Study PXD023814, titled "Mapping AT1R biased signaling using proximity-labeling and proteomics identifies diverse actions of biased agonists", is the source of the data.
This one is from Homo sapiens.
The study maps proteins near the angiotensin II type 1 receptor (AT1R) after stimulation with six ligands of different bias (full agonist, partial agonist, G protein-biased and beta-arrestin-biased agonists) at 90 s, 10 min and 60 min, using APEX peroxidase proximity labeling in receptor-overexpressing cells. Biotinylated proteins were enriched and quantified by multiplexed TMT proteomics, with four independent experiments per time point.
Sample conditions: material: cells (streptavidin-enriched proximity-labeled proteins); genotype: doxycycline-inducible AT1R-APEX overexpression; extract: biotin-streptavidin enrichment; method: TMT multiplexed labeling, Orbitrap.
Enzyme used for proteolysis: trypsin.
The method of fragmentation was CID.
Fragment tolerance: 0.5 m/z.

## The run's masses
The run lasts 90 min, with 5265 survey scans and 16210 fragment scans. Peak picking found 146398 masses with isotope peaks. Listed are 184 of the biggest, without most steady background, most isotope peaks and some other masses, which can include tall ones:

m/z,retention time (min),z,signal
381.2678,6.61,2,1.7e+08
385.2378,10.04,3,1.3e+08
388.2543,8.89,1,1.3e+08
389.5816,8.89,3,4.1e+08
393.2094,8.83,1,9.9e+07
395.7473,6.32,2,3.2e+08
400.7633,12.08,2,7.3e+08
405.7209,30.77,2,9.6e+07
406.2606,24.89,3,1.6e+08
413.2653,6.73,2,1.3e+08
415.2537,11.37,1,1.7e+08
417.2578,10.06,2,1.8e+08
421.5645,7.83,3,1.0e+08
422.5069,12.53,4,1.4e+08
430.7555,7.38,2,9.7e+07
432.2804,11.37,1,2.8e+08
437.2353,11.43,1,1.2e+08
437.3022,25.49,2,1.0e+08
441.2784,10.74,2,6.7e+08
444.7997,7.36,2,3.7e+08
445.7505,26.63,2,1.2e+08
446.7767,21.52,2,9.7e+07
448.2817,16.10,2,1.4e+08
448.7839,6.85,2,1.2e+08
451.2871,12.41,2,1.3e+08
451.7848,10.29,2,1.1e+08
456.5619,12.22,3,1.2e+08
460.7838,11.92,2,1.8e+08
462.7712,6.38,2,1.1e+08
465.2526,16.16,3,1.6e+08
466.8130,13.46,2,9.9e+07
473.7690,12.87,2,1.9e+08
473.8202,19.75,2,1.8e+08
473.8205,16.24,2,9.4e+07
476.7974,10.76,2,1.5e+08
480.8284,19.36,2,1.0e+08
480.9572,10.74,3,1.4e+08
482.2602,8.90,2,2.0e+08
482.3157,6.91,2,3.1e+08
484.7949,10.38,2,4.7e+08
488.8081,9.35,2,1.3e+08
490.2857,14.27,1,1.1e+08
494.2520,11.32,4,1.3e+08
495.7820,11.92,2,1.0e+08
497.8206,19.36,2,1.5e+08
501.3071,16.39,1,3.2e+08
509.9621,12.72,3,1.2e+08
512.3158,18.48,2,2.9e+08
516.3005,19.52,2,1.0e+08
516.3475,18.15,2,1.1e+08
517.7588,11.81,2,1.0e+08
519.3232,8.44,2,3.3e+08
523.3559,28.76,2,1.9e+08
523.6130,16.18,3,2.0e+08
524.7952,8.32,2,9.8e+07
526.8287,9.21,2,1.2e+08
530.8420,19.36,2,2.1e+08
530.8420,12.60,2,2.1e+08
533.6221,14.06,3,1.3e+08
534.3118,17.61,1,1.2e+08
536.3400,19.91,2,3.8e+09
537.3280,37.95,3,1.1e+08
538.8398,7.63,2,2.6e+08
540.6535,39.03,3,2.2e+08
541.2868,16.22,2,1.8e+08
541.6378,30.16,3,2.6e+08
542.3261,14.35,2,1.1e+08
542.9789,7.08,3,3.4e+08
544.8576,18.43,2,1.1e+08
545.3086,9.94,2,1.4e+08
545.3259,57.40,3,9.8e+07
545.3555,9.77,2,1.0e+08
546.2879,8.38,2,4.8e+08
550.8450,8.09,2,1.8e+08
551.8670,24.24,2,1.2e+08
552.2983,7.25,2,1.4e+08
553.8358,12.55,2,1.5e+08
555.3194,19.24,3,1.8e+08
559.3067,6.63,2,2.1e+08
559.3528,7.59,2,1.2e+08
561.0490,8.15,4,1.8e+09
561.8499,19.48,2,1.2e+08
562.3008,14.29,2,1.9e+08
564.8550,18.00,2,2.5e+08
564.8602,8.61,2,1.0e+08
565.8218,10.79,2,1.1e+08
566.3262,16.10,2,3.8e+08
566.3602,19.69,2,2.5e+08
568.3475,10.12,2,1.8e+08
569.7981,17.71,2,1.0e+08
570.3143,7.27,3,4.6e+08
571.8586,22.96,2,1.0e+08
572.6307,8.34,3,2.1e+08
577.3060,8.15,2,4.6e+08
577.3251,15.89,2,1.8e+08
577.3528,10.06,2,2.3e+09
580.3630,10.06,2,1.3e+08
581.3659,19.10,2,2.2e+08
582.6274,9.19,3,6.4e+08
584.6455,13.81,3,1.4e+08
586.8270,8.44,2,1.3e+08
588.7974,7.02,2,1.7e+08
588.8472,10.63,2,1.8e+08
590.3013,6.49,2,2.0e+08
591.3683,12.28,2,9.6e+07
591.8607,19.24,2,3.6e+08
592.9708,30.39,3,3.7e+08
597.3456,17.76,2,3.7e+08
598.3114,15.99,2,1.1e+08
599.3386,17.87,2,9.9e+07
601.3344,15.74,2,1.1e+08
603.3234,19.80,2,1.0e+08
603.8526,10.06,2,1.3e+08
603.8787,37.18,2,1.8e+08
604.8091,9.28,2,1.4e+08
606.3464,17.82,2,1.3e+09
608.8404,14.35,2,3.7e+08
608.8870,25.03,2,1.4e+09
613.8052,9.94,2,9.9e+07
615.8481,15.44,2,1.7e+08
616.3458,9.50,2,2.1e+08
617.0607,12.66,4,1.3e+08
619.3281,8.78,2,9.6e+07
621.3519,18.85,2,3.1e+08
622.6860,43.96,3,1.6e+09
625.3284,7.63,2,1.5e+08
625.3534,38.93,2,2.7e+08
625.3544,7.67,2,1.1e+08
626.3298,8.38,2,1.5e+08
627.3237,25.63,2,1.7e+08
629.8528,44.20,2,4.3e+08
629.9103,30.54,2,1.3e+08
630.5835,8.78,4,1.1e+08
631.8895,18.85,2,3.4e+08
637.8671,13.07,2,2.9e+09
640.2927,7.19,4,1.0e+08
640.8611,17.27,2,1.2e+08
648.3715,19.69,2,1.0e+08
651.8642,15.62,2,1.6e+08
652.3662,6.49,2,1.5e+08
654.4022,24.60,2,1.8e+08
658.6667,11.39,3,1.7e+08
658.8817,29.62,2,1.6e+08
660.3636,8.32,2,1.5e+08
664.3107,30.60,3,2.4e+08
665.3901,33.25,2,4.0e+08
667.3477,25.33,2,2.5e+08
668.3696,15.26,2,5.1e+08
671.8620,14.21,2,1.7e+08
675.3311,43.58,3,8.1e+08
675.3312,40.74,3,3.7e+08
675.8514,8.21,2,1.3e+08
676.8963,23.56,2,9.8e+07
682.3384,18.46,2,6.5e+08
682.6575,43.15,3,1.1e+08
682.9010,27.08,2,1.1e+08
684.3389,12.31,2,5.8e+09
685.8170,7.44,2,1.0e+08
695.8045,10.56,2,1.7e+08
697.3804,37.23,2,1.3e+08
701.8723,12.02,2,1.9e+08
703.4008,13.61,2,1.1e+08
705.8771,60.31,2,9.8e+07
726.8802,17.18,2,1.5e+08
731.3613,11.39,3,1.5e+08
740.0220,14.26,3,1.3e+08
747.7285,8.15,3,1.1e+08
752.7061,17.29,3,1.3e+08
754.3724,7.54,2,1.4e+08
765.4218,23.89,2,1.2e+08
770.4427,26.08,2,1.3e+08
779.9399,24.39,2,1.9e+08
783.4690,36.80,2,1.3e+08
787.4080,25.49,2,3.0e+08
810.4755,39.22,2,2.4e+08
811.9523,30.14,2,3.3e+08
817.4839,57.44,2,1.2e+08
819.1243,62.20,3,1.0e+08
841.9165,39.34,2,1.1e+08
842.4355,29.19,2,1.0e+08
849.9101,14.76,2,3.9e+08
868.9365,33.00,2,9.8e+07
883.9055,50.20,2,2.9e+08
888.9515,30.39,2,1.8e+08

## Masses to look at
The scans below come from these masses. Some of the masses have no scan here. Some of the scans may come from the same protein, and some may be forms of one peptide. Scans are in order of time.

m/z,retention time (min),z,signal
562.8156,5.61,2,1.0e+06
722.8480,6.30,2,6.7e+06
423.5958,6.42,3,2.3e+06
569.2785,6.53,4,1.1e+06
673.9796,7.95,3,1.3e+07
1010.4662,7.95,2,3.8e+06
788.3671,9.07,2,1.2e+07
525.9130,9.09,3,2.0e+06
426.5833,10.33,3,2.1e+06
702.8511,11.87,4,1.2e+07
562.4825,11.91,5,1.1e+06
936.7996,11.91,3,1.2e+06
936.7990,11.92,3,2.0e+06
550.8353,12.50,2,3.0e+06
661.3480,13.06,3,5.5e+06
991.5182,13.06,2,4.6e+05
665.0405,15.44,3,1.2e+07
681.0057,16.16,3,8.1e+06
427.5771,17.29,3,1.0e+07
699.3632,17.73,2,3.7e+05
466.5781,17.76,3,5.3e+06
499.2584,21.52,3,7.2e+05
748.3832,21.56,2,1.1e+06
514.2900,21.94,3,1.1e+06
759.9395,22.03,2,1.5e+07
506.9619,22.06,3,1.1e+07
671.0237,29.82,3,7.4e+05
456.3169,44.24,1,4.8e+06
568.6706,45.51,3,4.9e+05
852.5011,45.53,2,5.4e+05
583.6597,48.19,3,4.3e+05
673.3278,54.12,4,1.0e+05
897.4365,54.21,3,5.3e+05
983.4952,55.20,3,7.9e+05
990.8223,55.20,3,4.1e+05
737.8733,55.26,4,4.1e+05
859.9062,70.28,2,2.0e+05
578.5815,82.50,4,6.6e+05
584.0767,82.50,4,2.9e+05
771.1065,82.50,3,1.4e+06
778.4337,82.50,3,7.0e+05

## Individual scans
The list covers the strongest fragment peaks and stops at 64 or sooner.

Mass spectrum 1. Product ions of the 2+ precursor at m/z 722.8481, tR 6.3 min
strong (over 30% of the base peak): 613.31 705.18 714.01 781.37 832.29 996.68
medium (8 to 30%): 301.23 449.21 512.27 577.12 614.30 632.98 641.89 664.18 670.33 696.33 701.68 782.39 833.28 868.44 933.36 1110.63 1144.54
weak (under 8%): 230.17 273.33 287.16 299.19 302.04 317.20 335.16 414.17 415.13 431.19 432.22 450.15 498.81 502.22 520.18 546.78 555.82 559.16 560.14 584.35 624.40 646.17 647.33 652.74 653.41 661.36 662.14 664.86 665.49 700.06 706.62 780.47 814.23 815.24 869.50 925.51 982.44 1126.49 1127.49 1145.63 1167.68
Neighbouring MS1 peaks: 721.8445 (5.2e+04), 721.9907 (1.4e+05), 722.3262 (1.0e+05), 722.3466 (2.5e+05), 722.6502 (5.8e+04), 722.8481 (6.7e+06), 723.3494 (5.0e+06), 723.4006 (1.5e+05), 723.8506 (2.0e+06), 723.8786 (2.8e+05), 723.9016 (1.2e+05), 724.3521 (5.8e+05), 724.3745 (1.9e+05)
Peak identities:
335.16 y4
449.21 y5
520.18 y6
577.12 y7
664.18 y8
832.29 y10
933.36 y11
1144.54 y13
301.23 b1
512.27 b3
613.31 b4
781.37 b6
868.44 b7
925.51 b8
996.68 b9
1110.63 b10
317.20 y4-H2O
431.19 y5-H2O
502.22 y6-H2O
559.16 y7-H2O
646.17 y8-H2O
814.23 y10-H2O
815.24 y10-NH3
1126.49 y13-H2O
1127.49 y13-NH3
714.01 precursor-H2O²⁺
432.22 y5-H2O iso1
450.15 y5 iso1
614.30 b4 iso1
782.39 b6 iso1
833.28 y10 iso1
869.50 b7 iso1
1145.63 y13 iso1
Match: [+229.1629]-APNTPASGANGDGS
Estimated probability: 0.99
Source protein: Protease 1 (P15636, Achromobacter lyticus), a common contaminant

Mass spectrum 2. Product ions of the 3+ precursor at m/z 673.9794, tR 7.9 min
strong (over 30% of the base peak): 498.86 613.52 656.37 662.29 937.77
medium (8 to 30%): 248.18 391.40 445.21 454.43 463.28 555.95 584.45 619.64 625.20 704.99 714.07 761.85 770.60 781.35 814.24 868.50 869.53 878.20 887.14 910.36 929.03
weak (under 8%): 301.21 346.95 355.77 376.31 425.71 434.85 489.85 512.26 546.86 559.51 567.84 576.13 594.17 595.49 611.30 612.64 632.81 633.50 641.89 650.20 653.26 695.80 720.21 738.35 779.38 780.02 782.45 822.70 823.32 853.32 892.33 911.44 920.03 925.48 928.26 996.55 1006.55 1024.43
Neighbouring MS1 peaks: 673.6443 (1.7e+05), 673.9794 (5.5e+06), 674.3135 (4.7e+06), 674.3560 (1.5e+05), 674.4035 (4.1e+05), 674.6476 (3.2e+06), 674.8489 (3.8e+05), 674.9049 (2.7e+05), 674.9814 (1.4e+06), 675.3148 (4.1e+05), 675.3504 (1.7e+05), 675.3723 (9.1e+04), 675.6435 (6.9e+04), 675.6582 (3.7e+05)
Against scan 1, the neutral mass is about 575.23 Da heavier. Recurring here: that scan's b1, b3, b4, b6, b7, b8 and b9. Shifted by that mass: scan 1's y4 to 910.36 (y9 here), y5 to 1024.43 (y10 here).
Peak identities:
248.18 y2
376.31 y3
463.28 y4
738.35 y7
853.32 y8
910.36 y9
1024.43 y10
301.21 b1
512.26 b3
613.52 b4
781.35 b6
391.40 b6²⁺
868.50 b7
925.48 b8
996.55 b9
498.86 b9²⁺
555.95 b10²⁺
584.45 b11²⁺
641.89 b12²⁺
714.07 b14²⁺
779.38 b15²⁺
887.14 b17²⁺
937.77 b18²⁺
445.21 y4-H2O
489.85 b9-H2O²⁺
546.86 b10-H2O²⁺
704.99 b14-H2O²⁺
770.60 b15-H2O²⁺
878.20 b17-H2O²⁺
782.45 b6 iso1
911.44 y9 iso1
Match: [+229.1629]-APNTPASGANGDGSMSQTQ
Estimated probability: 0.99
Source protein: Protease 1 (P15636, Achromobacter lyticus), a common contaminant

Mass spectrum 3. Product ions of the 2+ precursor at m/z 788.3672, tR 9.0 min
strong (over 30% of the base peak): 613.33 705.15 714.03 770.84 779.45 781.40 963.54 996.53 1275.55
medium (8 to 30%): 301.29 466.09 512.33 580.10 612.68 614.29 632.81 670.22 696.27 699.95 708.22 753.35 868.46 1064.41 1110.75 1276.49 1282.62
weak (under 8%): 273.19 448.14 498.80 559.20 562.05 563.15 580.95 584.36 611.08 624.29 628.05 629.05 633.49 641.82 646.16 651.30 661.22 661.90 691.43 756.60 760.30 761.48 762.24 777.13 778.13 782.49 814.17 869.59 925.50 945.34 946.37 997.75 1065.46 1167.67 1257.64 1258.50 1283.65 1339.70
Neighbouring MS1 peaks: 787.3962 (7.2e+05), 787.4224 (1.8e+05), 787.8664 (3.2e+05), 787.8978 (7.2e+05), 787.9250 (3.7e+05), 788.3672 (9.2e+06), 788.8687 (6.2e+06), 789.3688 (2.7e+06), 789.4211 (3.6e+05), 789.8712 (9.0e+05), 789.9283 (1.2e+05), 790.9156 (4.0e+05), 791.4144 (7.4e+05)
Compared with scan 1, this peptide measures about 131.04 Da heavier. Recurring here: that scan's b1, b3, b4, b6, b7, b8, b9 and b10. Shifted by that mass: that scan's y4 to 466.09 (y5 here), y5 to 580.10 (y6 here), y6 to 651.30 (y7 here), y7 to 708.22 (y8 here), y10 to 963.54 (y11 here).
Peak identities:
466.09 y5
580.10 y6
651.30 y7
708.22 y8
963.54 y11
1064.41 y12
1275.55 y14
301.29 b1
512.33 b3
613.33 b4
781.40 b6
868.46 b7
925.50 b8
996.53 b9
1110.75 b10
1167.67 b11
1282.62 b12
1339.70 b13
448.14 y5-H2O
945.34 y11-H2O
946.37 y11-NH3
1257.64 y14-H2O
1258.50 y14-NH3
273.19 a1
753.35 a6
779.45 precursor-H2O²⁺
580.95 y6 iso1
614.29 b4 iso1
782.49 b6 iso1
869.59 b7 iso1
1065.46 y12 iso1
1276.49 y14 iso1
1283.65 b12 iso1
Match: [+229.1629]-APNTPASGANGDGSM
Estimated probability: 0.99
Source protein: Protease 1 (P15636, Achromobacter lyticus), a common contaminant

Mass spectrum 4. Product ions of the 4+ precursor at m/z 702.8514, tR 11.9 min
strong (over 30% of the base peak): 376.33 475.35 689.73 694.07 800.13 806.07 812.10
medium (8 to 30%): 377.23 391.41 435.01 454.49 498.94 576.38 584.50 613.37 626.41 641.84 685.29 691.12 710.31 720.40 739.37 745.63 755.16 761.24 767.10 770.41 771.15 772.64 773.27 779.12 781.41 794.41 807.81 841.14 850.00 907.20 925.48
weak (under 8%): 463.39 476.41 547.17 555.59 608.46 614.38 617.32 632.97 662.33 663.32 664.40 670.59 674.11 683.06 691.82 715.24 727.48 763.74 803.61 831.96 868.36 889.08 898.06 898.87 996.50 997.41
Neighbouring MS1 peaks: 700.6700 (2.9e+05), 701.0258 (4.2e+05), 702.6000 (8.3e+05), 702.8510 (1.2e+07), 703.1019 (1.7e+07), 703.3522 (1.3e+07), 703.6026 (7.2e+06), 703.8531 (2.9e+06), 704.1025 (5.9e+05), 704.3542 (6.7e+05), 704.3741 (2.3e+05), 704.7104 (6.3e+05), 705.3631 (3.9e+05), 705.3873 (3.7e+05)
Compared with scan 2, this peptide measures about 788.46 Da heavier. Shared peaks include scan 2's b4, b6, b7, b8, b9 and b12²⁺.
Peak identities:
376.33 y1
475.35 y2
576.38 y3
720.40 y5
626.41 y10²⁺
850.00 y15²⁺
907.20 y16²⁺
613.37 b4
710.31 b5
781.41 b6
868.36 b7
925.48 b8
996.50 b9
641.84 b12²⁺
770.41 b15-H2O²⁺
377.23 y1 iso1
476.41 y2 iso1
614.38 b4 iso1
Match: [+229.1629]-APNTPASGANGDGSMSQTQSGSTVK[+229.1629]
Estimated probability: 0.99
Source protein: Protease 1 (P15636, Achromobacter lyticus), a common contaminant

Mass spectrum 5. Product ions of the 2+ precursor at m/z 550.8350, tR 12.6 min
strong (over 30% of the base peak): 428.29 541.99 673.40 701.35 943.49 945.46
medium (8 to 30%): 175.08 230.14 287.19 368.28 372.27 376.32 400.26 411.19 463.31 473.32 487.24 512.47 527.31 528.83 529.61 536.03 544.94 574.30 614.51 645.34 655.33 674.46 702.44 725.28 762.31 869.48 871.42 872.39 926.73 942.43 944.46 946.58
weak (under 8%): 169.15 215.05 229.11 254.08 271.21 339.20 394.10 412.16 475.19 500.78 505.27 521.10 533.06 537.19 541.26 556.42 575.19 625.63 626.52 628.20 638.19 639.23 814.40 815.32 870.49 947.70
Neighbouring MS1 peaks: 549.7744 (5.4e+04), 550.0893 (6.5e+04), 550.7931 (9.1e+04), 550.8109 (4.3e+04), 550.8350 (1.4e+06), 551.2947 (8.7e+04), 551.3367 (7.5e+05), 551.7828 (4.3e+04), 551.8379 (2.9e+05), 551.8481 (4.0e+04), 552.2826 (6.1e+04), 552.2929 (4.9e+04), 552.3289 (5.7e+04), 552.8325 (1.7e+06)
Peak identities:
175.08 y1
428.29 y4
527.31 y5
701.35 y7
814.40 y8
287.19 b1
400.26 b2
487.24 b3
574.30 b4
673.40 b5
869.48 b7
411.19 y4-NH3
556.42 b4-H2O
655.33 b5-H2O
372.27 a2
541.99 precursor-H2O²⁺
412.16 y4-NH3 iso1
575.19 b4 iso1
674.46 b5 iso1
702.44 y7 iso1
870.49 b7 iso1
Match: [+229.1629]-GISSVPVGR
Estimated probability: 0.99
Source protein: Serine/threonine-protein kinase LATS1 (LATS1, O95835)

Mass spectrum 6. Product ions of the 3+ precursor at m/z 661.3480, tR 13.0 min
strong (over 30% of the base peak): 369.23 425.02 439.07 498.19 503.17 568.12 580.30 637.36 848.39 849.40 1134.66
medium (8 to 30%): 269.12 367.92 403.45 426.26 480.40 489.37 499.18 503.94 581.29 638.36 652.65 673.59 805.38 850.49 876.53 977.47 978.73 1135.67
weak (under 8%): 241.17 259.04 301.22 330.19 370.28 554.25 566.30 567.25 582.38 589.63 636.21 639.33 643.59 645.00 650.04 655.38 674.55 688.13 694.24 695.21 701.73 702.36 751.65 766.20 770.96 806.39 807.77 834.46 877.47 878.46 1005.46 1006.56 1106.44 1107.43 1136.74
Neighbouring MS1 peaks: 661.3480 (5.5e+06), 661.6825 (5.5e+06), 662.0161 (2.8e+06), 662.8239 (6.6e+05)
Peak identities:
369.23 y3
426.26 y4
580.30 y6
694.24 y7
848.39 y9
425.02 y9²⁺
977.47 y10
489.37 y10²⁺
1106.44 y11
673.59 y14²⁺
301.22 b1
566.30 b4
637.36 b5
367.92 b6²⁺
805.38 b7
403.45 b7²⁺
876.53 b8
1005.46 b9
503.17 b9²⁺
1134.66 b10
568.12 b10²⁺
645.00 b12²⁺
480.40 y10-H2O²⁺
581.29 y6 iso1
638.36 b5 iso1
695.21 y7 iso1
849.40 y9 iso1
877.47 b8 iso1
1006.56 b9 iso1
1135.67 b10 iso1
Match: [+229.1629]-APPAAPAAEEPGNPGGPPR
Estimated probability: 0.99
Source protein: Isoform 2 of NHS-like protein 3 (NHSL3, Q9P206-2)

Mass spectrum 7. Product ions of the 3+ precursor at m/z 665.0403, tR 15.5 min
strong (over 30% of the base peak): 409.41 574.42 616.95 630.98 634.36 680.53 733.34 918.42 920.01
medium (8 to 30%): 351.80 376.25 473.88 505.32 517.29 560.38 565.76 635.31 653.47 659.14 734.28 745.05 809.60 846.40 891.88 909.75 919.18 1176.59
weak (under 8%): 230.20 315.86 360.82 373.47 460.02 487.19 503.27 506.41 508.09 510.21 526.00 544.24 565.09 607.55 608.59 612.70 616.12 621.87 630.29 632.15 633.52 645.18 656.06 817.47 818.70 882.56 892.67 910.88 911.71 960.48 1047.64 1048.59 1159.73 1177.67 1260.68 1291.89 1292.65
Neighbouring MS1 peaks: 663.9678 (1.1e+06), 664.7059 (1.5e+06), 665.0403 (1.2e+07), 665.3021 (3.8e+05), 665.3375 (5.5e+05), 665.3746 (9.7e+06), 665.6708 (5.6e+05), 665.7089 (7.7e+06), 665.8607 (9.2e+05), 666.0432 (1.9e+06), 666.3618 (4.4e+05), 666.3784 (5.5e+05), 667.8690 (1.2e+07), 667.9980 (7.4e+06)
Peak identities:
376.25 y1
505.32 y2
634.36 y3
733.34 y4
846.40 y5
960.48 y6
1047.64 y7
1176.59 y8
351.80 b2²⁺
817.47 b3
409.41 b3²⁺
473.88 b4²⁺
517.29 b5²⁺
574.42 b6²⁺
1260.68 b7
630.98 b7²⁺
680.53 b8²⁺
745.05 b9²⁺
809.60 b10²⁺
487.19 y2-H2O
621.87 b7-H2O²⁺
565.76 b6-NH3²⁺ or b6-H2O²⁺
659.14 precursor-H2O³⁺
506.41 y2 iso1
635.31 y3 iso1
734.28 y4 iso1
1048.59 y7 iso1
1177.67 y8 iso1
Match: [+229.1629]-K[+229.1629]DDESNLVEEK[+229.1629]
Estimated probability: 0.99
Source protein: Kinesin light chain 1 (KLC1, Q07866)

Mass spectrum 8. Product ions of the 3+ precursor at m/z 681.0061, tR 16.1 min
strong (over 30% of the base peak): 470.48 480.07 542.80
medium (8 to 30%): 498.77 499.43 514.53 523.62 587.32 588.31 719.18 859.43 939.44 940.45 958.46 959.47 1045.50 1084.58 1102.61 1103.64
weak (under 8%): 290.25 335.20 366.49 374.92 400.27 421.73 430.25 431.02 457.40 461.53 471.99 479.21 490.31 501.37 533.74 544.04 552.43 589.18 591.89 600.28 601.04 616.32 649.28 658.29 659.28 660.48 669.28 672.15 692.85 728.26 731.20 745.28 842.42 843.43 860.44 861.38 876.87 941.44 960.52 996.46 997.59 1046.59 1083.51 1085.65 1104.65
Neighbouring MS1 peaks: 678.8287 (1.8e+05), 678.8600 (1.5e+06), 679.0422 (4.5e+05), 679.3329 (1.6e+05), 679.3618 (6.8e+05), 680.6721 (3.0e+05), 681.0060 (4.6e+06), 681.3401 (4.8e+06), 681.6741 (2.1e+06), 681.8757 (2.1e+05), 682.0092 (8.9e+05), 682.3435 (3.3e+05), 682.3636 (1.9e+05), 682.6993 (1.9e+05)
Peak identities:
290.25 y2
587.32 y5
658.29 y6
421.73 y8²⁺
939.44 y9
470.48 y9²⁺
996.46 y10
498.77 y10²⁺
1083.51 y11
400.27 b2
501.37 b3
616.32 b4
859.43 b6
958.46 b7
480.07 b7²⁺
1045.50 b8
1102.61 b9
600.28 b10²⁺
1084.58 b9-H2O
588.31 y5 iso1
860.44 b6 iso1
959.47 b7 iso1
1046.59 b8 iso1
1085.65 b9-H2O iso1
1103.64 b9 iso1
Match: [+229.1629]-GLTDDQVSGPPSAPAEDR
Estimated probability: 0.99
Source protein: Protein TFG (TFG, Q92734)

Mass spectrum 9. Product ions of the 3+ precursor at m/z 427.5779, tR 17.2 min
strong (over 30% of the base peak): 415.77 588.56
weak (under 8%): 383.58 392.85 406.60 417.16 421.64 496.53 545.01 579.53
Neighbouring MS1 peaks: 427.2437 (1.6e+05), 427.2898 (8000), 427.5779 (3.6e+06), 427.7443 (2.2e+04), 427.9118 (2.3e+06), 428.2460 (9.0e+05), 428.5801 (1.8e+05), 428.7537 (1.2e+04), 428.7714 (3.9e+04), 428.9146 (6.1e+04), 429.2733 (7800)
Peak identities:
496.53 b8²⁺
588.56 b10²⁺
579.53 b10-H2O²⁺
421.64 precursor-H2O³⁺
Match: [+229.1629]-VLGQLHGGPSS
Estimated probability: 0.30
Runners-up: none of these (0.70)
Source protein: Protease 1 (P15636, Achromobacter lyticus), a common contaminant, if the peptide is right

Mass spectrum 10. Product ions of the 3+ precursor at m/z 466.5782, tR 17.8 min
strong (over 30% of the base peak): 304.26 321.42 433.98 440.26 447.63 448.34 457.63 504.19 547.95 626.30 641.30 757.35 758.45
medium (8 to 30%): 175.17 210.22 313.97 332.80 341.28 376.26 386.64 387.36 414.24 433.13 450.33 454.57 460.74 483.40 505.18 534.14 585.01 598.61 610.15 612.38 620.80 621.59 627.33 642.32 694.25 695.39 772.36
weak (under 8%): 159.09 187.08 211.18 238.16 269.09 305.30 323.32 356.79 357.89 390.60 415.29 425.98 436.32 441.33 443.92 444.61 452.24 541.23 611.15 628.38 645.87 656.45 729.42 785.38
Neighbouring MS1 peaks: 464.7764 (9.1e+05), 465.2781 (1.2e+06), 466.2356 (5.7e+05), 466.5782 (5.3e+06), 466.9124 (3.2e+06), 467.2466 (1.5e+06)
Peak identities:
175.17 y1
304.26 y2
433.13 y3
504.19 y4
641.30 y5
321.42 y5²⁺
772.36 y6
386.64 y6²⁺
440.26 b2
626.30 b3
757.35 b4
447.63 b5²⁺
483.40 b6²⁺
547.95 b7²⁺
612.38 b8²⁺
460.74 precursor-H2O³⁺
159.09 immonium W
441.33 b2 iso1
505.18 y4 iso1
627.33 b3 iso1
642.32 y5 iso1
758.45 b4 iso1
Match: [+229.1629]-PIWMHAEER
Estimated probability: 0.99
Source protein: Kinesin light chain 1 (KLC1, Q07866) (or a close relative)

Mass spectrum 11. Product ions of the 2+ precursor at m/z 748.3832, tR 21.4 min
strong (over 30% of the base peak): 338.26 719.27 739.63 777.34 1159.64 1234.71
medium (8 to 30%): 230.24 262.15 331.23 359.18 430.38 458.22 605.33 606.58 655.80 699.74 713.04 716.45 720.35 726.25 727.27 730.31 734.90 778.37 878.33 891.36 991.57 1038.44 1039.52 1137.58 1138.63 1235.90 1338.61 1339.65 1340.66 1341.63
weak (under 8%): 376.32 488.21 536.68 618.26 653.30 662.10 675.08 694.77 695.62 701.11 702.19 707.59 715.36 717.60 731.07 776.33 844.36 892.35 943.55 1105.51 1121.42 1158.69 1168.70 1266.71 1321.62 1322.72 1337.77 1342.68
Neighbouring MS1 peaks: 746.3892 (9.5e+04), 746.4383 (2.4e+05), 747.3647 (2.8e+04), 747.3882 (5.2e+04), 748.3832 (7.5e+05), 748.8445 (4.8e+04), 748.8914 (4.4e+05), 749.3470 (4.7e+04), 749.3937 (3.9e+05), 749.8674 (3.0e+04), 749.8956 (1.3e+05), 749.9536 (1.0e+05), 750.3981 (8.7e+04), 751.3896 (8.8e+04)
Peak identities:
262.15 y2
618.26 y5
719.27 y6
891.36 y8
1038.44 y9
1137.58 y10
359.18 b1
458.22 b2
605.33 b3
777.34 b5
878.33 b6
991.57 b7
1105.51 b8
1234.71 b9
1321.62 b10
488.21 y4-NH3
331.23 a1
430.38 a2
739.63 precursor-H2O²⁺
720.35 y6 iso1
778.37 b5 iso1
892.35 y8 iso1
1039.52 y9 iso1
1138.63 y10 iso1
1235.90 b9 iso1
1322.72 b10 iso1
Match: [+229.1629]-EVFGDTLNESR
Estimated probability: 0.99
Source protein: BTB/POZ domain-containing protein KCTD12 (KCTD12, Q96CX2) (or a close relative)

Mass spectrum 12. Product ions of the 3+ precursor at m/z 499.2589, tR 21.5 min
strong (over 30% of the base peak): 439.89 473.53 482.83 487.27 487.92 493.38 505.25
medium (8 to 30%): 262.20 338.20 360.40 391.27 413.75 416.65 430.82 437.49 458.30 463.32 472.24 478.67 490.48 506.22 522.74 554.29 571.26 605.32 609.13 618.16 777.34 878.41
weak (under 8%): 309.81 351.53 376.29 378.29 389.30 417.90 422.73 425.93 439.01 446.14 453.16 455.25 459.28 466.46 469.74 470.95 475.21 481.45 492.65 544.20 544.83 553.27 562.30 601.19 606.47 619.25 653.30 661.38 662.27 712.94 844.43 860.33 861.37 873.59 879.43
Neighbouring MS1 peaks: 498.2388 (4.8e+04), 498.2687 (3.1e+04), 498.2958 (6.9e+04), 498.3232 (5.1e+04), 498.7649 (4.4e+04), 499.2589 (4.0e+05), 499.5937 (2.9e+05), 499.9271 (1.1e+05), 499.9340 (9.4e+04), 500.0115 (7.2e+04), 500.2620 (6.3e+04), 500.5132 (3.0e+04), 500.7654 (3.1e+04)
Same neutral mass as scan 11, at another charge and at about the same time. Recurring here: that scan's b2, b3, b5, b6 and y2.
Peak identities:
262.20 y2
391.27 y3
505.25 y4
309.81 y5²⁺
360.40 y6²⁺
458.30 b2
605.32 b3
662.27 b4
777.34 b5
389.30 b5²⁺
878.41 b6
439.89 b6²⁺
553.27 b8²⁺
661.38 b10²⁺
430.82 b6-H2O²⁺
487.27 b7-H2O²⁺
618.16 y5 or b9²⁺
493.38 precursor-H2O³⁺
459.28 b2 iso1
506.22 y4 iso1
606.47 b3 iso1
879.43 b6 iso1
Match: [+229.1629]-EVFGDTLNESR
Estimated probability: 0.99
Source protein: BTB/POZ domain-containing protein KCTD12 (KCTD12, Q96CX2) (or a close relative)

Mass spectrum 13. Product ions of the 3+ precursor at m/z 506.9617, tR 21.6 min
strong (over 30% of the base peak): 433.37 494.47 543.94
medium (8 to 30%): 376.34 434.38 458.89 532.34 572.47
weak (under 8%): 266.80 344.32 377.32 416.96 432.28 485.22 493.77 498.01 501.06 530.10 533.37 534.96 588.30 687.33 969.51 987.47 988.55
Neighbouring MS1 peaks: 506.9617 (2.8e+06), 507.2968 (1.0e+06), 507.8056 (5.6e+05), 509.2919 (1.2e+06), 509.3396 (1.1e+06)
Peak identities:
376.34 y1
433.37 y2
532.34 y3
266.80 y3²⁺
588.30 b3
687.33 b4
458.89 b7²⁺
987.47 b8
494.47 b8²⁺
543.94 b9²⁺
572.47 b10²⁺
485.22 b8-H2O²⁺
534.96 b9-H2O²⁺
501.06 precursor-H2O³⁺
377.32 y1 iso1
434.38 y2 iso1
533.37 y3 iso1
988.55 b8 iso1
Match: [+229.1629]-C[+57.0215]VVVGDGAVGK[+229.1629]
Estimated probability: 0.99
Source protein: Cell division control protein 42 homolog (CDC42, P60953) (or a close relative)

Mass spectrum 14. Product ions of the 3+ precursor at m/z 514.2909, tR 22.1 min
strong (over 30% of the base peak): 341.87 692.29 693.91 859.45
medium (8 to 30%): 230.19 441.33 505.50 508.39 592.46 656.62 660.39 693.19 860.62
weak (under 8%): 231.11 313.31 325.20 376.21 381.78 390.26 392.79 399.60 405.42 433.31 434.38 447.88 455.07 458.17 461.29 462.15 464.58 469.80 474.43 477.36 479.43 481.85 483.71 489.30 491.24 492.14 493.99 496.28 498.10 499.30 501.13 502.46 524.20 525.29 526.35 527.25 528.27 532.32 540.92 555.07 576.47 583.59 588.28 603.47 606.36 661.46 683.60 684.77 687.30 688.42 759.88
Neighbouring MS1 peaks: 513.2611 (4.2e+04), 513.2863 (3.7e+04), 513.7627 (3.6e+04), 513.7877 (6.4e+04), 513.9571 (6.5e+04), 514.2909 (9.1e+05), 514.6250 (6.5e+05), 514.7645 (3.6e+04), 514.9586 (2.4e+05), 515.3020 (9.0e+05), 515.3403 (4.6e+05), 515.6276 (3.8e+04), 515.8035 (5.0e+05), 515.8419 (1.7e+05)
Peak identities:
376.21 y1
433.31 y2
603.47 y4
660.39 y5
477.36 y8²⁺
576.47 y10²⁺
489.30 b2
588.28 b3
687.30 b4
441.33 b6²⁺
505.50 b8²⁺
508.39 precursor-H2O³⁺
434.38 y2 iso1
661.46 y5 iso1
Match: [+229.1629]-C[+57.0215]VVVGDGAVGK[+229.1629] + a sodium ion in place of a proton (+21.982 Da) (site open)
Estimated probability: 0.40
Runners-up: none of these (0.60)
Source protein: Cell division control protein 42 homolog (CDC42, P60953) (or a close relative), if the peptide is right

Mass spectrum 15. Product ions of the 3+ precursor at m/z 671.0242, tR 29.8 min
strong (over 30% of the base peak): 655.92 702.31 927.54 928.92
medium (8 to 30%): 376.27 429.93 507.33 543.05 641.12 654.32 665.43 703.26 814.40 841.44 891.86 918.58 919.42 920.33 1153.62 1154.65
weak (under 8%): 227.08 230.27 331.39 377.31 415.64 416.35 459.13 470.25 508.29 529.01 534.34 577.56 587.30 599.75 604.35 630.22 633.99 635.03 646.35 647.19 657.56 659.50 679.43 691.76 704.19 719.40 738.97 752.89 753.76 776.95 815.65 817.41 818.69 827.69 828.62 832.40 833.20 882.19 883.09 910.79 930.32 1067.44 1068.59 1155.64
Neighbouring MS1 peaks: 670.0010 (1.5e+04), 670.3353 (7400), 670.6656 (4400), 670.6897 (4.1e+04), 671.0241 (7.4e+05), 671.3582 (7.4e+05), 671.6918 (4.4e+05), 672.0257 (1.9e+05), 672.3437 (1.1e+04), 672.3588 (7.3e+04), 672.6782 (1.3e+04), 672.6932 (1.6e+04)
Peak identities:
376.27 y1
507.33 y2
654.32 y3
814.40 y4
927.54 y5
529.01 y6²⁺
1153.62 y7
776.95 y10²⁺
459.13 b2
587.30 b3
702.31 b4
429.93 b5²⁺
543.05 b7²⁺
679.43 b9²⁺
752.89 b10²⁺
646.35 y8-H2O²⁺
377.31 y1 iso1
508.29 y2 iso1
703.26 b4 iso1
Match: [+229.1629]-TQQDRPEIC[+57.0215]FMK[+229.1629]
Estimated probability: 0.99
Source protein: Calcium-transporting ATPase type 2C member 1 (ATP2C1, P98194)

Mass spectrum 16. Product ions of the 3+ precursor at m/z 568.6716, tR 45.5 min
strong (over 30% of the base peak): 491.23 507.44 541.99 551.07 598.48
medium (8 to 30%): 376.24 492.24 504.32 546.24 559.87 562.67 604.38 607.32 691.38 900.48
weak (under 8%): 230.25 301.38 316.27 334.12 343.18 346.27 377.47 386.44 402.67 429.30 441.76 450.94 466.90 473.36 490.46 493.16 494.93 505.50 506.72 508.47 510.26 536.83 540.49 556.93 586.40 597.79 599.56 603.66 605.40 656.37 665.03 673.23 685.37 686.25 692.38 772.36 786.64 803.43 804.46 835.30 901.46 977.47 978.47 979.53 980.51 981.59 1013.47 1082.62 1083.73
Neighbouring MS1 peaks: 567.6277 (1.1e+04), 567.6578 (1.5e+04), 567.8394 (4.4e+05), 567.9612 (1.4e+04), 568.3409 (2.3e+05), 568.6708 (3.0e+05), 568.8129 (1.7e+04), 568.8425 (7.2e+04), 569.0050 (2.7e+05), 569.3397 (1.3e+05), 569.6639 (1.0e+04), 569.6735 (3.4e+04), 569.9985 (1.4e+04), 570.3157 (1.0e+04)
Peak identities:
376.24 y1
491.23 y2
604.38 y3
691.38 y4
804.46 y5
402.67 y5²⁺
466.90 y6²⁺
559.87 y8²⁺
343.18 b1
685.37 b4
772.36 b5
900.48 b6
1013.47 b7
507.44 b7²⁺
551.07 b8²⁺
607.32 b9²⁺
665.03 b10²⁺
473.36 y2-H2O
441.76 b6-H2O²⁺
1082.62 b8-H2O
541.99 b8-H2O²⁺
598.48 b9-H2O²⁺
562.67 precursor-H2O³⁺
492.24 y2 iso1
605.40 y3 iso1
686.25 b4 iso1
692.38 y4 iso1
901.46 b6 iso1
1083.73 b8-H2O iso1
Match: [+229.1629]-LENVSQLSLDK[+229.1629]
Estimated probability: 0.99
Source protein: Poly(ADP-ribose) glycohydrolase (PARG, Q86W56)

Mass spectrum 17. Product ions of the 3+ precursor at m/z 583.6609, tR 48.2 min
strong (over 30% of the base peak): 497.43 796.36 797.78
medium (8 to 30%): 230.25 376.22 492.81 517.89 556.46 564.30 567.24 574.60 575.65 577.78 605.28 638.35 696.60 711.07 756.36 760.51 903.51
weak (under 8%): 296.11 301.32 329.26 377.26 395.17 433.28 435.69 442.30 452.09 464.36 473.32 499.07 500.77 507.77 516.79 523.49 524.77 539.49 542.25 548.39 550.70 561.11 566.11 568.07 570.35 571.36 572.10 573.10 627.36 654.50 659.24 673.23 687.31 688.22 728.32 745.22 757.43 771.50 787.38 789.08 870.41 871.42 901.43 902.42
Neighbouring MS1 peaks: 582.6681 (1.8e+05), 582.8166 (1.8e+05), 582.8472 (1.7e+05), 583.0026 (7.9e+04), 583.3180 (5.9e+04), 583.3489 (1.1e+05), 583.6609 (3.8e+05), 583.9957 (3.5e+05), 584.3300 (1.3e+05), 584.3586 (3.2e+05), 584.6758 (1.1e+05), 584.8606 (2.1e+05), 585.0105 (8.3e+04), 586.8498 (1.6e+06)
Peak identities:
376.22 y1
638.35 y3
497.43 y6²⁺
711.07 y11²⁺
329.26 b1
442.30 b2
570.35 b4
627.36 b5
756.36 b6
903.51 b7
556.46 b9²⁺
687.31 b11²⁺
577.78 precursor-H2O³⁺
377.26 y1 iso1
757.43 b6 iso1
Match: [+229.1629]-VIGAGEFGEVYK[+229.1629], carrying a sodium ion in place of a proton (+21.982 Da) at an undetermined site
Estimated probability: 0.90
Source protein: Ephrin type-A receptor 2 (EPHA2, P29317) (or a close relative)

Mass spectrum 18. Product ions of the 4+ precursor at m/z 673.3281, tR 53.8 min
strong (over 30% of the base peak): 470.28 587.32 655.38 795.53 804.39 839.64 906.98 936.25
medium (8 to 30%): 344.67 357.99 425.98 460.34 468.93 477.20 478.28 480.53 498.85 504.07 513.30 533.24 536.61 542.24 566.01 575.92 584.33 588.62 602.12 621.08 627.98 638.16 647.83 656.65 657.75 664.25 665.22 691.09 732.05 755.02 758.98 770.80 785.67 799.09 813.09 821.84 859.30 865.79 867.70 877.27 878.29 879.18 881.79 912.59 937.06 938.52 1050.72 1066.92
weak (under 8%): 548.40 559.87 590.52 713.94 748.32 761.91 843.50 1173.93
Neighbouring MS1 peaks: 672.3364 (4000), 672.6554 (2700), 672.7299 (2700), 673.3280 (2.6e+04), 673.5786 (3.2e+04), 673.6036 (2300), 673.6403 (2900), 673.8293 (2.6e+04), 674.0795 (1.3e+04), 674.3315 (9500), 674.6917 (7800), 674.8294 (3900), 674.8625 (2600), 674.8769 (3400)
Against scan 8, this peptide measures about 649.29 Da heavier. The peaks in common include scan 8's y5 and y9²⁺. Shifted by that mass, divided by the ion's charge: scan 8's b7²⁺ to 804.39 (b13²⁺ here).
Peak identities:
587.32 y5
470.28 y9²⁺
542.24 y11²⁺
655.38 y13²⁺
770.80 y15²⁺
1173.93 y23²⁺
732.05 b5
879.18 b6
936.25 b7
755.02 b12²⁺
804.39 b13²⁺
761.91 y15-H2O²⁺
425.98 b2-NH3
795.53 b13-H2O²⁺
937.06 b7 iso1
Match: [+229.1629]-NVMSAFGLTDDQVSGPPSAPAEDR
Estimated probability: 0.90
Source protein: Protein TFG (TFG, Q92734)

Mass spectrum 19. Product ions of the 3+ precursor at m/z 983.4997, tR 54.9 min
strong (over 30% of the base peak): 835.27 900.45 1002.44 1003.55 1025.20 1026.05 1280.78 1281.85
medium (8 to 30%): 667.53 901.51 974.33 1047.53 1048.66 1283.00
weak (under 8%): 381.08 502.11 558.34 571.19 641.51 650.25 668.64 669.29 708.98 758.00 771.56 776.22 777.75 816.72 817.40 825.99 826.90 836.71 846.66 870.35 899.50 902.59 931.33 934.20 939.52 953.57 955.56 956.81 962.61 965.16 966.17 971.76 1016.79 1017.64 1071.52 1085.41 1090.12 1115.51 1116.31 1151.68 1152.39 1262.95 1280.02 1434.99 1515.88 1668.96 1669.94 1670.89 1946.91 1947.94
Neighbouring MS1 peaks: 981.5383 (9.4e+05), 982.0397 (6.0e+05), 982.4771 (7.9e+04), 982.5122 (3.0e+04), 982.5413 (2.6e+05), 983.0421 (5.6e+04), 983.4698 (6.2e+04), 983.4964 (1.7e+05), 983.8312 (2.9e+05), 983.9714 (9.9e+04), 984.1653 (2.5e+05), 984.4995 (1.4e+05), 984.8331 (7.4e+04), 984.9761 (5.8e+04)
Peak identities:
1002.44 y9
502.11 y9²⁺
1668.96 y16
835.27 y16²⁺
899.50 y17²⁺
1025.20 y20²⁺
571.19 b3
771.56 b5
900.45 b6
1280.78 b10
1434.99 b12
974.33 b17²⁺
825.99 y16-H2O²⁺
965.16 b17-H2O²⁺
901.51 b6 iso1
1003.55 y9 iso1
1281.85 b10 iso1
Match: [+229.1629]-LLDSLEPPGEPGPSTNIPENDTVDGR
Estimated probability: 0.90
Source protein: Protein TFG (TFG, Q92734)

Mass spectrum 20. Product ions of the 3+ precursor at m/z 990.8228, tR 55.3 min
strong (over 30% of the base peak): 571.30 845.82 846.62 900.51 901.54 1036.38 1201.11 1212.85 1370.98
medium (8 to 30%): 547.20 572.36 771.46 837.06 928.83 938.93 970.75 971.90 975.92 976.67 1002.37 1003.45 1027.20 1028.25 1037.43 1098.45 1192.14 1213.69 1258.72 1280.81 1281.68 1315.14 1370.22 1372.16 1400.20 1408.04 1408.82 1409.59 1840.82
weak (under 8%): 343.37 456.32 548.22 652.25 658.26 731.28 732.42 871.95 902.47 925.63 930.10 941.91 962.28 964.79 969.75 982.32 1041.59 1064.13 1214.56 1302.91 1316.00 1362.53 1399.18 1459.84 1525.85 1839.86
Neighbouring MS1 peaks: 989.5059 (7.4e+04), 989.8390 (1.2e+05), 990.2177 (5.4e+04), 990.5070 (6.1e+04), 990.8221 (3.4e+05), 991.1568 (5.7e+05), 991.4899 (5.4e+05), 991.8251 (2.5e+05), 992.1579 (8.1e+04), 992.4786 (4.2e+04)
Peak identities:
547.20 y5
1002.37 y9
938.93 y18²⁺
1036.38 y20²⁺
343.37 b1
456.32 b2
571.30 b3
658.26 b4
771.46 b5
900.51 b6
928.83 b16²⁺
1212.85 b21²⁺
1370.22 b24²⁺
930.10 y18-H2O²⁺
975.92 b17-H2O²⁺
1098.45 y10-NH3 or b19²⁺
548.22 y5 iso1
572.36 b3 iso1
901.54 b6 iso1
1003.45 y9 iso1
Match: [+229.1629]-LLDSLEPPGEPGPSTNIPENDTVDGR, carrying a sodium ion in place of a proton (+21.982 Da) at an undetermined site
Estimated probability: 0.40
Runners-up: none of these (0.60)
Source protein: Protein TFG (TFG, Q92734), if the peptide is right

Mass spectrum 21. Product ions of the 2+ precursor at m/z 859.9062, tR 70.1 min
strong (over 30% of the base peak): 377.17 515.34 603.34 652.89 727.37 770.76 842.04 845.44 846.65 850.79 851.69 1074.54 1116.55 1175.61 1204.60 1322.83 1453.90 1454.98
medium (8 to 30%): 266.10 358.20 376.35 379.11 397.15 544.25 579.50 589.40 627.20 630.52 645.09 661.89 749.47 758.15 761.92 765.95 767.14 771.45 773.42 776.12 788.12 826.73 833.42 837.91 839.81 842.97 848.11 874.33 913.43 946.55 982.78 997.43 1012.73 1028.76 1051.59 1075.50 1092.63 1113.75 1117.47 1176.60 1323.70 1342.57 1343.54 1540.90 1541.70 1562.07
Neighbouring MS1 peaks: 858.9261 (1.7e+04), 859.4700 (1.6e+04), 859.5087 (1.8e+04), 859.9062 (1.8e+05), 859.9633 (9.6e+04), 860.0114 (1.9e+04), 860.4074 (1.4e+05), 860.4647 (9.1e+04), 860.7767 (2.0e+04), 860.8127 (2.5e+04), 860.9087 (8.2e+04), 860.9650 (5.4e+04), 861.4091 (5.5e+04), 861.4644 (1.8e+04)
Peak identities:
266.10 y2
397.15 y3
544.25 y4
773.42 y6
874.33 y7
1116.55 y9
1342.57 y11
377.17 b1
603.34 b3
845.44 b5
946.55 b6
1074.54 b7
1175.61 b8
1322.83 b9
1540.90 b11
379.11 y3-H2O
627.20 y5-H2O
850.79 precursor-H2O²⁺
1075.50 b7 iso1
1117.47 y9 iso1
1176.60 b8 iso1
1323.70 b9 iso1
1343.54 y11 iso1
1541.70 b11 iso1
Match: [+229.1629]-FPEELTQTFMSC[+57.0215]
Estimated probability: 0.99
Source protein: Elongation factor 1-gamma (EEF1G, P26641)

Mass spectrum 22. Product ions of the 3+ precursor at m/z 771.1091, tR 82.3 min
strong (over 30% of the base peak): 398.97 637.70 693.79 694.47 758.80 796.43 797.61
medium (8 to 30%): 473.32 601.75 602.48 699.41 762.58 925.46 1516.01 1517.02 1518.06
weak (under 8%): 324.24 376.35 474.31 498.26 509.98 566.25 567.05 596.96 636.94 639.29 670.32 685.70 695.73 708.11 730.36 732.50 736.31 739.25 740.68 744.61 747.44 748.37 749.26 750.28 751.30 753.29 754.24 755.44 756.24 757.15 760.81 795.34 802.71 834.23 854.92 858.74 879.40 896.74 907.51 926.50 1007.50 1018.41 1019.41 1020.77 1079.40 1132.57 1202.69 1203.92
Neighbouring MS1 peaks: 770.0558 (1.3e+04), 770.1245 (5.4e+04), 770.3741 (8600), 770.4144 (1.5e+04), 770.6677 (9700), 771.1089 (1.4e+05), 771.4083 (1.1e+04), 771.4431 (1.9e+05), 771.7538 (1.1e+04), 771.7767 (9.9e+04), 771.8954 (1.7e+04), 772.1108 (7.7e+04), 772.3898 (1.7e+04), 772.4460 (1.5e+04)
Peak identities:
376.35 y1
473.32 y2
602.48 y3
699.41 y4
796.43 y5
398.97 y5²⁺
925.46 y6
1018.41 b7
1202.69 b9
601.75 b9²⁺
637.70 b10²⁺
693.79 b11²⁺
1516.01 b12
758.80 b12²⁺
907.51 y6-H2O
474.31 y2 iso1
797.61 y5 iso1
926.50 y6 iso1
1517.02 b12 iso1
Match: [+229.1629]-NVFDEAILAALEPPEPK[+229.1629]
Estimated probability: 0.90
Source protein: Cell division control protein 42 homolog (CDC42, P60953)

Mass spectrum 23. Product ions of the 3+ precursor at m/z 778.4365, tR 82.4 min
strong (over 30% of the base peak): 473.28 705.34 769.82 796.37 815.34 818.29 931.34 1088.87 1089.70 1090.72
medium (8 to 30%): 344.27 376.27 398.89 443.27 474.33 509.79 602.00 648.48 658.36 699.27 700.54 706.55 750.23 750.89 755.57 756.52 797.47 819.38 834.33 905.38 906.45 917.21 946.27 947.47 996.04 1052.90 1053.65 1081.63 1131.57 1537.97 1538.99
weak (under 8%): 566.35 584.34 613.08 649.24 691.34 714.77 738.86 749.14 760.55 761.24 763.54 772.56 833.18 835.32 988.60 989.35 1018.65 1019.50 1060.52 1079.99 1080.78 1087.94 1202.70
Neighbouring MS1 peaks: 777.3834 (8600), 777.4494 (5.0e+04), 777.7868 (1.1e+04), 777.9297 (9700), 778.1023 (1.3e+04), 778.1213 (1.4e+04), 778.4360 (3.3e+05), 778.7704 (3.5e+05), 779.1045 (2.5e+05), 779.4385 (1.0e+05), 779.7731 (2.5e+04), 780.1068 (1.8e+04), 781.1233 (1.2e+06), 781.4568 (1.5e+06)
Compared with scan 22, the neutral mass is about 21.98 Da heavier. Shared peaks include that scan's b7, y1, y2, y4, y5 and y5²⁺. Shifted by that mass, divided by the ion's charge: that scan's b12²⁺ to 769.82, y6 to 947.47.
Peak identities:
376.27 y1
473.28 y2
699.27 y4
796.37 y5
398.89 y5²⁺
947.47 y6
1060.52 y7
658.36 y10²⁺
714.77 y11²⁺
750.23 y12²⁺
815.34 y13²⁺
946.27 y15²⁺
996.04 y16²⁺
443.27 b2
705.34 b4
834.33 b5
905.38 b6
1018.65 b7
509.79 b7²⁺
769.82 b12²⁺
818.29 b13²⁺
931.34 b15²⁺
584.34 y3-H2O
760.55 b12-H2O²⁺
602.00 y9²⁺ or b9²⁺
1131.57 y8 or b8
772.56 precursor-H2O³⁺
474.33 y2 iso1
797.47 y5 iso1
835.32 b5 iso1
Match: [+229.1629]-NVFDEAILAALEPPEPK[+229.1629] with a sodium ion in place of a proton (+21.982 Da); the site is not settled
Estimated probability: 0.90
Source protein: Cell division control protein 42 homolog (CDC42, P60953)

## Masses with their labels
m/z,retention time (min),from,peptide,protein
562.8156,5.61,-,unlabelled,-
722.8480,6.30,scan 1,[+229.1629]-APNTPASGANGDGS,"Protease 1 (P15636) of Achromobacter lyticus, a contaminant"
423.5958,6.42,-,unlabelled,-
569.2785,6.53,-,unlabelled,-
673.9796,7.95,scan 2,[+229.1629]-APNTPASGANGDGSMSQTQ,"Protease 1 (P15636) of Achromobacter lyticus, a contaminant"
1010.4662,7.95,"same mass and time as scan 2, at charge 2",[+229.1629]-APNTPASGANGDGSMSQTQ,"Protease 1 (P15636) of Achromobacter lyticus, a contaminant"
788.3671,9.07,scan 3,[+229.1629]-APNTPASGANGDGSM,"Protease 1 (P15636) of Achromobacter lyticus, a contaminant"
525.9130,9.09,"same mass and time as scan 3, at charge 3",[+229.1629]-APNTPASGANGDGSM,"Protease 1 (P15636) of Achromobacter lyticus, a contaminant"
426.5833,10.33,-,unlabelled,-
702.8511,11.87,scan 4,[+229.1629]-APNTPASGANGDGSMSQTQSGSTVK[+229.1629],"Protease 1 (P15636) of Achromobacter lyticus, a contaminant"
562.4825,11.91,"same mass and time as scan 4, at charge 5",[+229.1629]-APNTPASGANGDGSMSQTQSGSTVK[+229.1629],"Protease 1 (P15636) of Achromobacter lyticus, a contaminant"
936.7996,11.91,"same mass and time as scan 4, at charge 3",[+229.1629]-APNTPASGANGDGSMSQTQSGSTVK[+229.1629],"Protease 1 (P15636) of Achromobacter lyticus, a contaminant"
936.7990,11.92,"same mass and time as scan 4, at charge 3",[+229.1629]-APNTPASGANGDGSMSQTQSGSTVK[+229.1629],"Protease 1 (P15636) of Achromobacter lyticus, a contaminant"
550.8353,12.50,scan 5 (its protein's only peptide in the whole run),[+229.1629]-GISSVPVGR,LATS1 (rests on one peptide)
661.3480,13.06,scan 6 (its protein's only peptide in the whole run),[+229.1629]-APPAAPAAEEPGNPGGPPR,NHSL3 (rests on one peptide)
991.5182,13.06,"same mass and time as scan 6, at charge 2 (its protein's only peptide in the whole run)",[+229.1629]-APPAAPAAEEPGNPGGPPR,NHSL3 (rests on one peptide)
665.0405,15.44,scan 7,[+229.1629]-K[+229.1629]DDESNLVEEK[+229.1629],KLC1
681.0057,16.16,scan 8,[+229.1629]-GLTDDQVSGPPSAPAEDR,TFG
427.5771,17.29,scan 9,[+229.1629]-VLGQLHGGPSS (only a guess),"Protease 1 (P15636) of Achromobacter lyticus, a contaminant, if the peptide is right"
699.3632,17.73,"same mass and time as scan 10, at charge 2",[+229.1629]-PIWMHAEER,KLC1 (or a close relative)
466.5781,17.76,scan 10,[+229.1629]-PIWMHAEER,KLC1 (or a close relative)
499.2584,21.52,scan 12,[+229.1629]-EVFGDTLNESR,KCTD12 (or a close relative)
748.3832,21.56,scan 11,[+229.1629]-EVFGDTLNESR,KCTD12 (or a close relative)
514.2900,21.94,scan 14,"[+229.1629]-C[+57.0215]VVVGDGAVGK[+229.1629] and a sodium ion in place of a proton (+21.982 Da), position not fixed by the fragments (only a guess)","CDC42 (or a close relative), if the peptide is right"
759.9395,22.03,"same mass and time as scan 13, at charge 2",[+229.1629]-C[+57.0215]VVVGDGAVGK[+229.1629],CDC42 (or a close relative)
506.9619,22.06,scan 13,[+229.1629]-C[+57.0215]VVVGDGAVGK[+229.1629],CDC42 (or a close relative)
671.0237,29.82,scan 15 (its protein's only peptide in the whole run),[+229.1629]-TQQDRPEIC[+57.0215]FMK[+229.1629],ATP2C1 (rests on one peptide)
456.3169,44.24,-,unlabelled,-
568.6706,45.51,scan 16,[+229.1629]-LENVSQLSLDK[+229.1629],PARG
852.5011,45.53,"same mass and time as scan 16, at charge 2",[+229.1629]-LENVSQLSLDK[+229.1629],PARG
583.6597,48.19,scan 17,[+229.1629]-VIGAGEFGEVYK[+229.1629] with a sodium ion in place of a proton (+21.982 Da); the site is not settled,EPHA2 (or a close relative)
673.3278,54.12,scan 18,[+229.1629]-NVMSAFGLTDDQVSGPPSAPAEDR,TFG
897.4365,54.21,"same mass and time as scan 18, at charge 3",[+229.1629]-NVMSAFGLTDDQVSGPPSAPAEDR,TFG
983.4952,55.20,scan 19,[+229.1629]-LLDSLEPPGEPGPSTNIPENDTVDGR,TFG
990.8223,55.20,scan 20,[+229.1629]-LLDSLEPPGEPGPSTNIPENDTVDGR + a sodium ion in place of a proton (+21.982 Da) (site open) (only a guess),"TFG, if the peptide is right"
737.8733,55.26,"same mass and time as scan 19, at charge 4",[+229.1629]-LLDSLEPPGEPGPSTNIPENDTVDGR,TFG
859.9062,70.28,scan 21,[+229.1629]-FPEELTQTFMSC[+57.0215],EEF1G
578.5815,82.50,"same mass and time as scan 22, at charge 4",[+229.1629]-NVFDEAILAALEPPEPK[+229.1629],CDC42
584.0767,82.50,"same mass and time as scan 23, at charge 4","[+229.1629]-NVFDEAILAALEPPEPK[+229.1629], carrying a sodium ion in place of a proton (+21.982 Da) at an undetermined site",CDC42
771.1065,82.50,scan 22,[+229.1629]-NVFDEAILAALEPPEPK[+229.1629],CDC42
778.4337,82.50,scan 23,[+229.1629]-NVFDEAILAALEPPEPK[+229.1629] with a sodium ion in place of a proton (+21.982 Da); the site is not settled,CDC42

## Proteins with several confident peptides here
- Scans 1, 2, 3 and 4: 4 peptides of Protease 1 (P15636, Achromobacter lyticus), a common contaminant. These scans cover residues 287-311 of its 653 residues. Scan 9 may belong here too.
- Scans 7 and 10: 2 peptides of Kinesin light chain 1 (KLC1, Q07866). These scans cover residues 58-68 and 425-433 of its 573 residues. 1 of the peptides could also come from a close relative.
- Scans 8, 18 and 19: 3 peptides of Protein TFG (TFG, Q92734). These scans cover residues 119-144 and 180-203 of its 400 residues. Scan 20 may belong here too.
- Scans 13, 22 and 23: 2 peptides of Cell division control protein 42 homolog (CDC42, P60953). These scans cover residues 6-16 and 167-183 of its 191 residues. 1 of the peptides could also come from a close relative. Scan 14 may belong here too.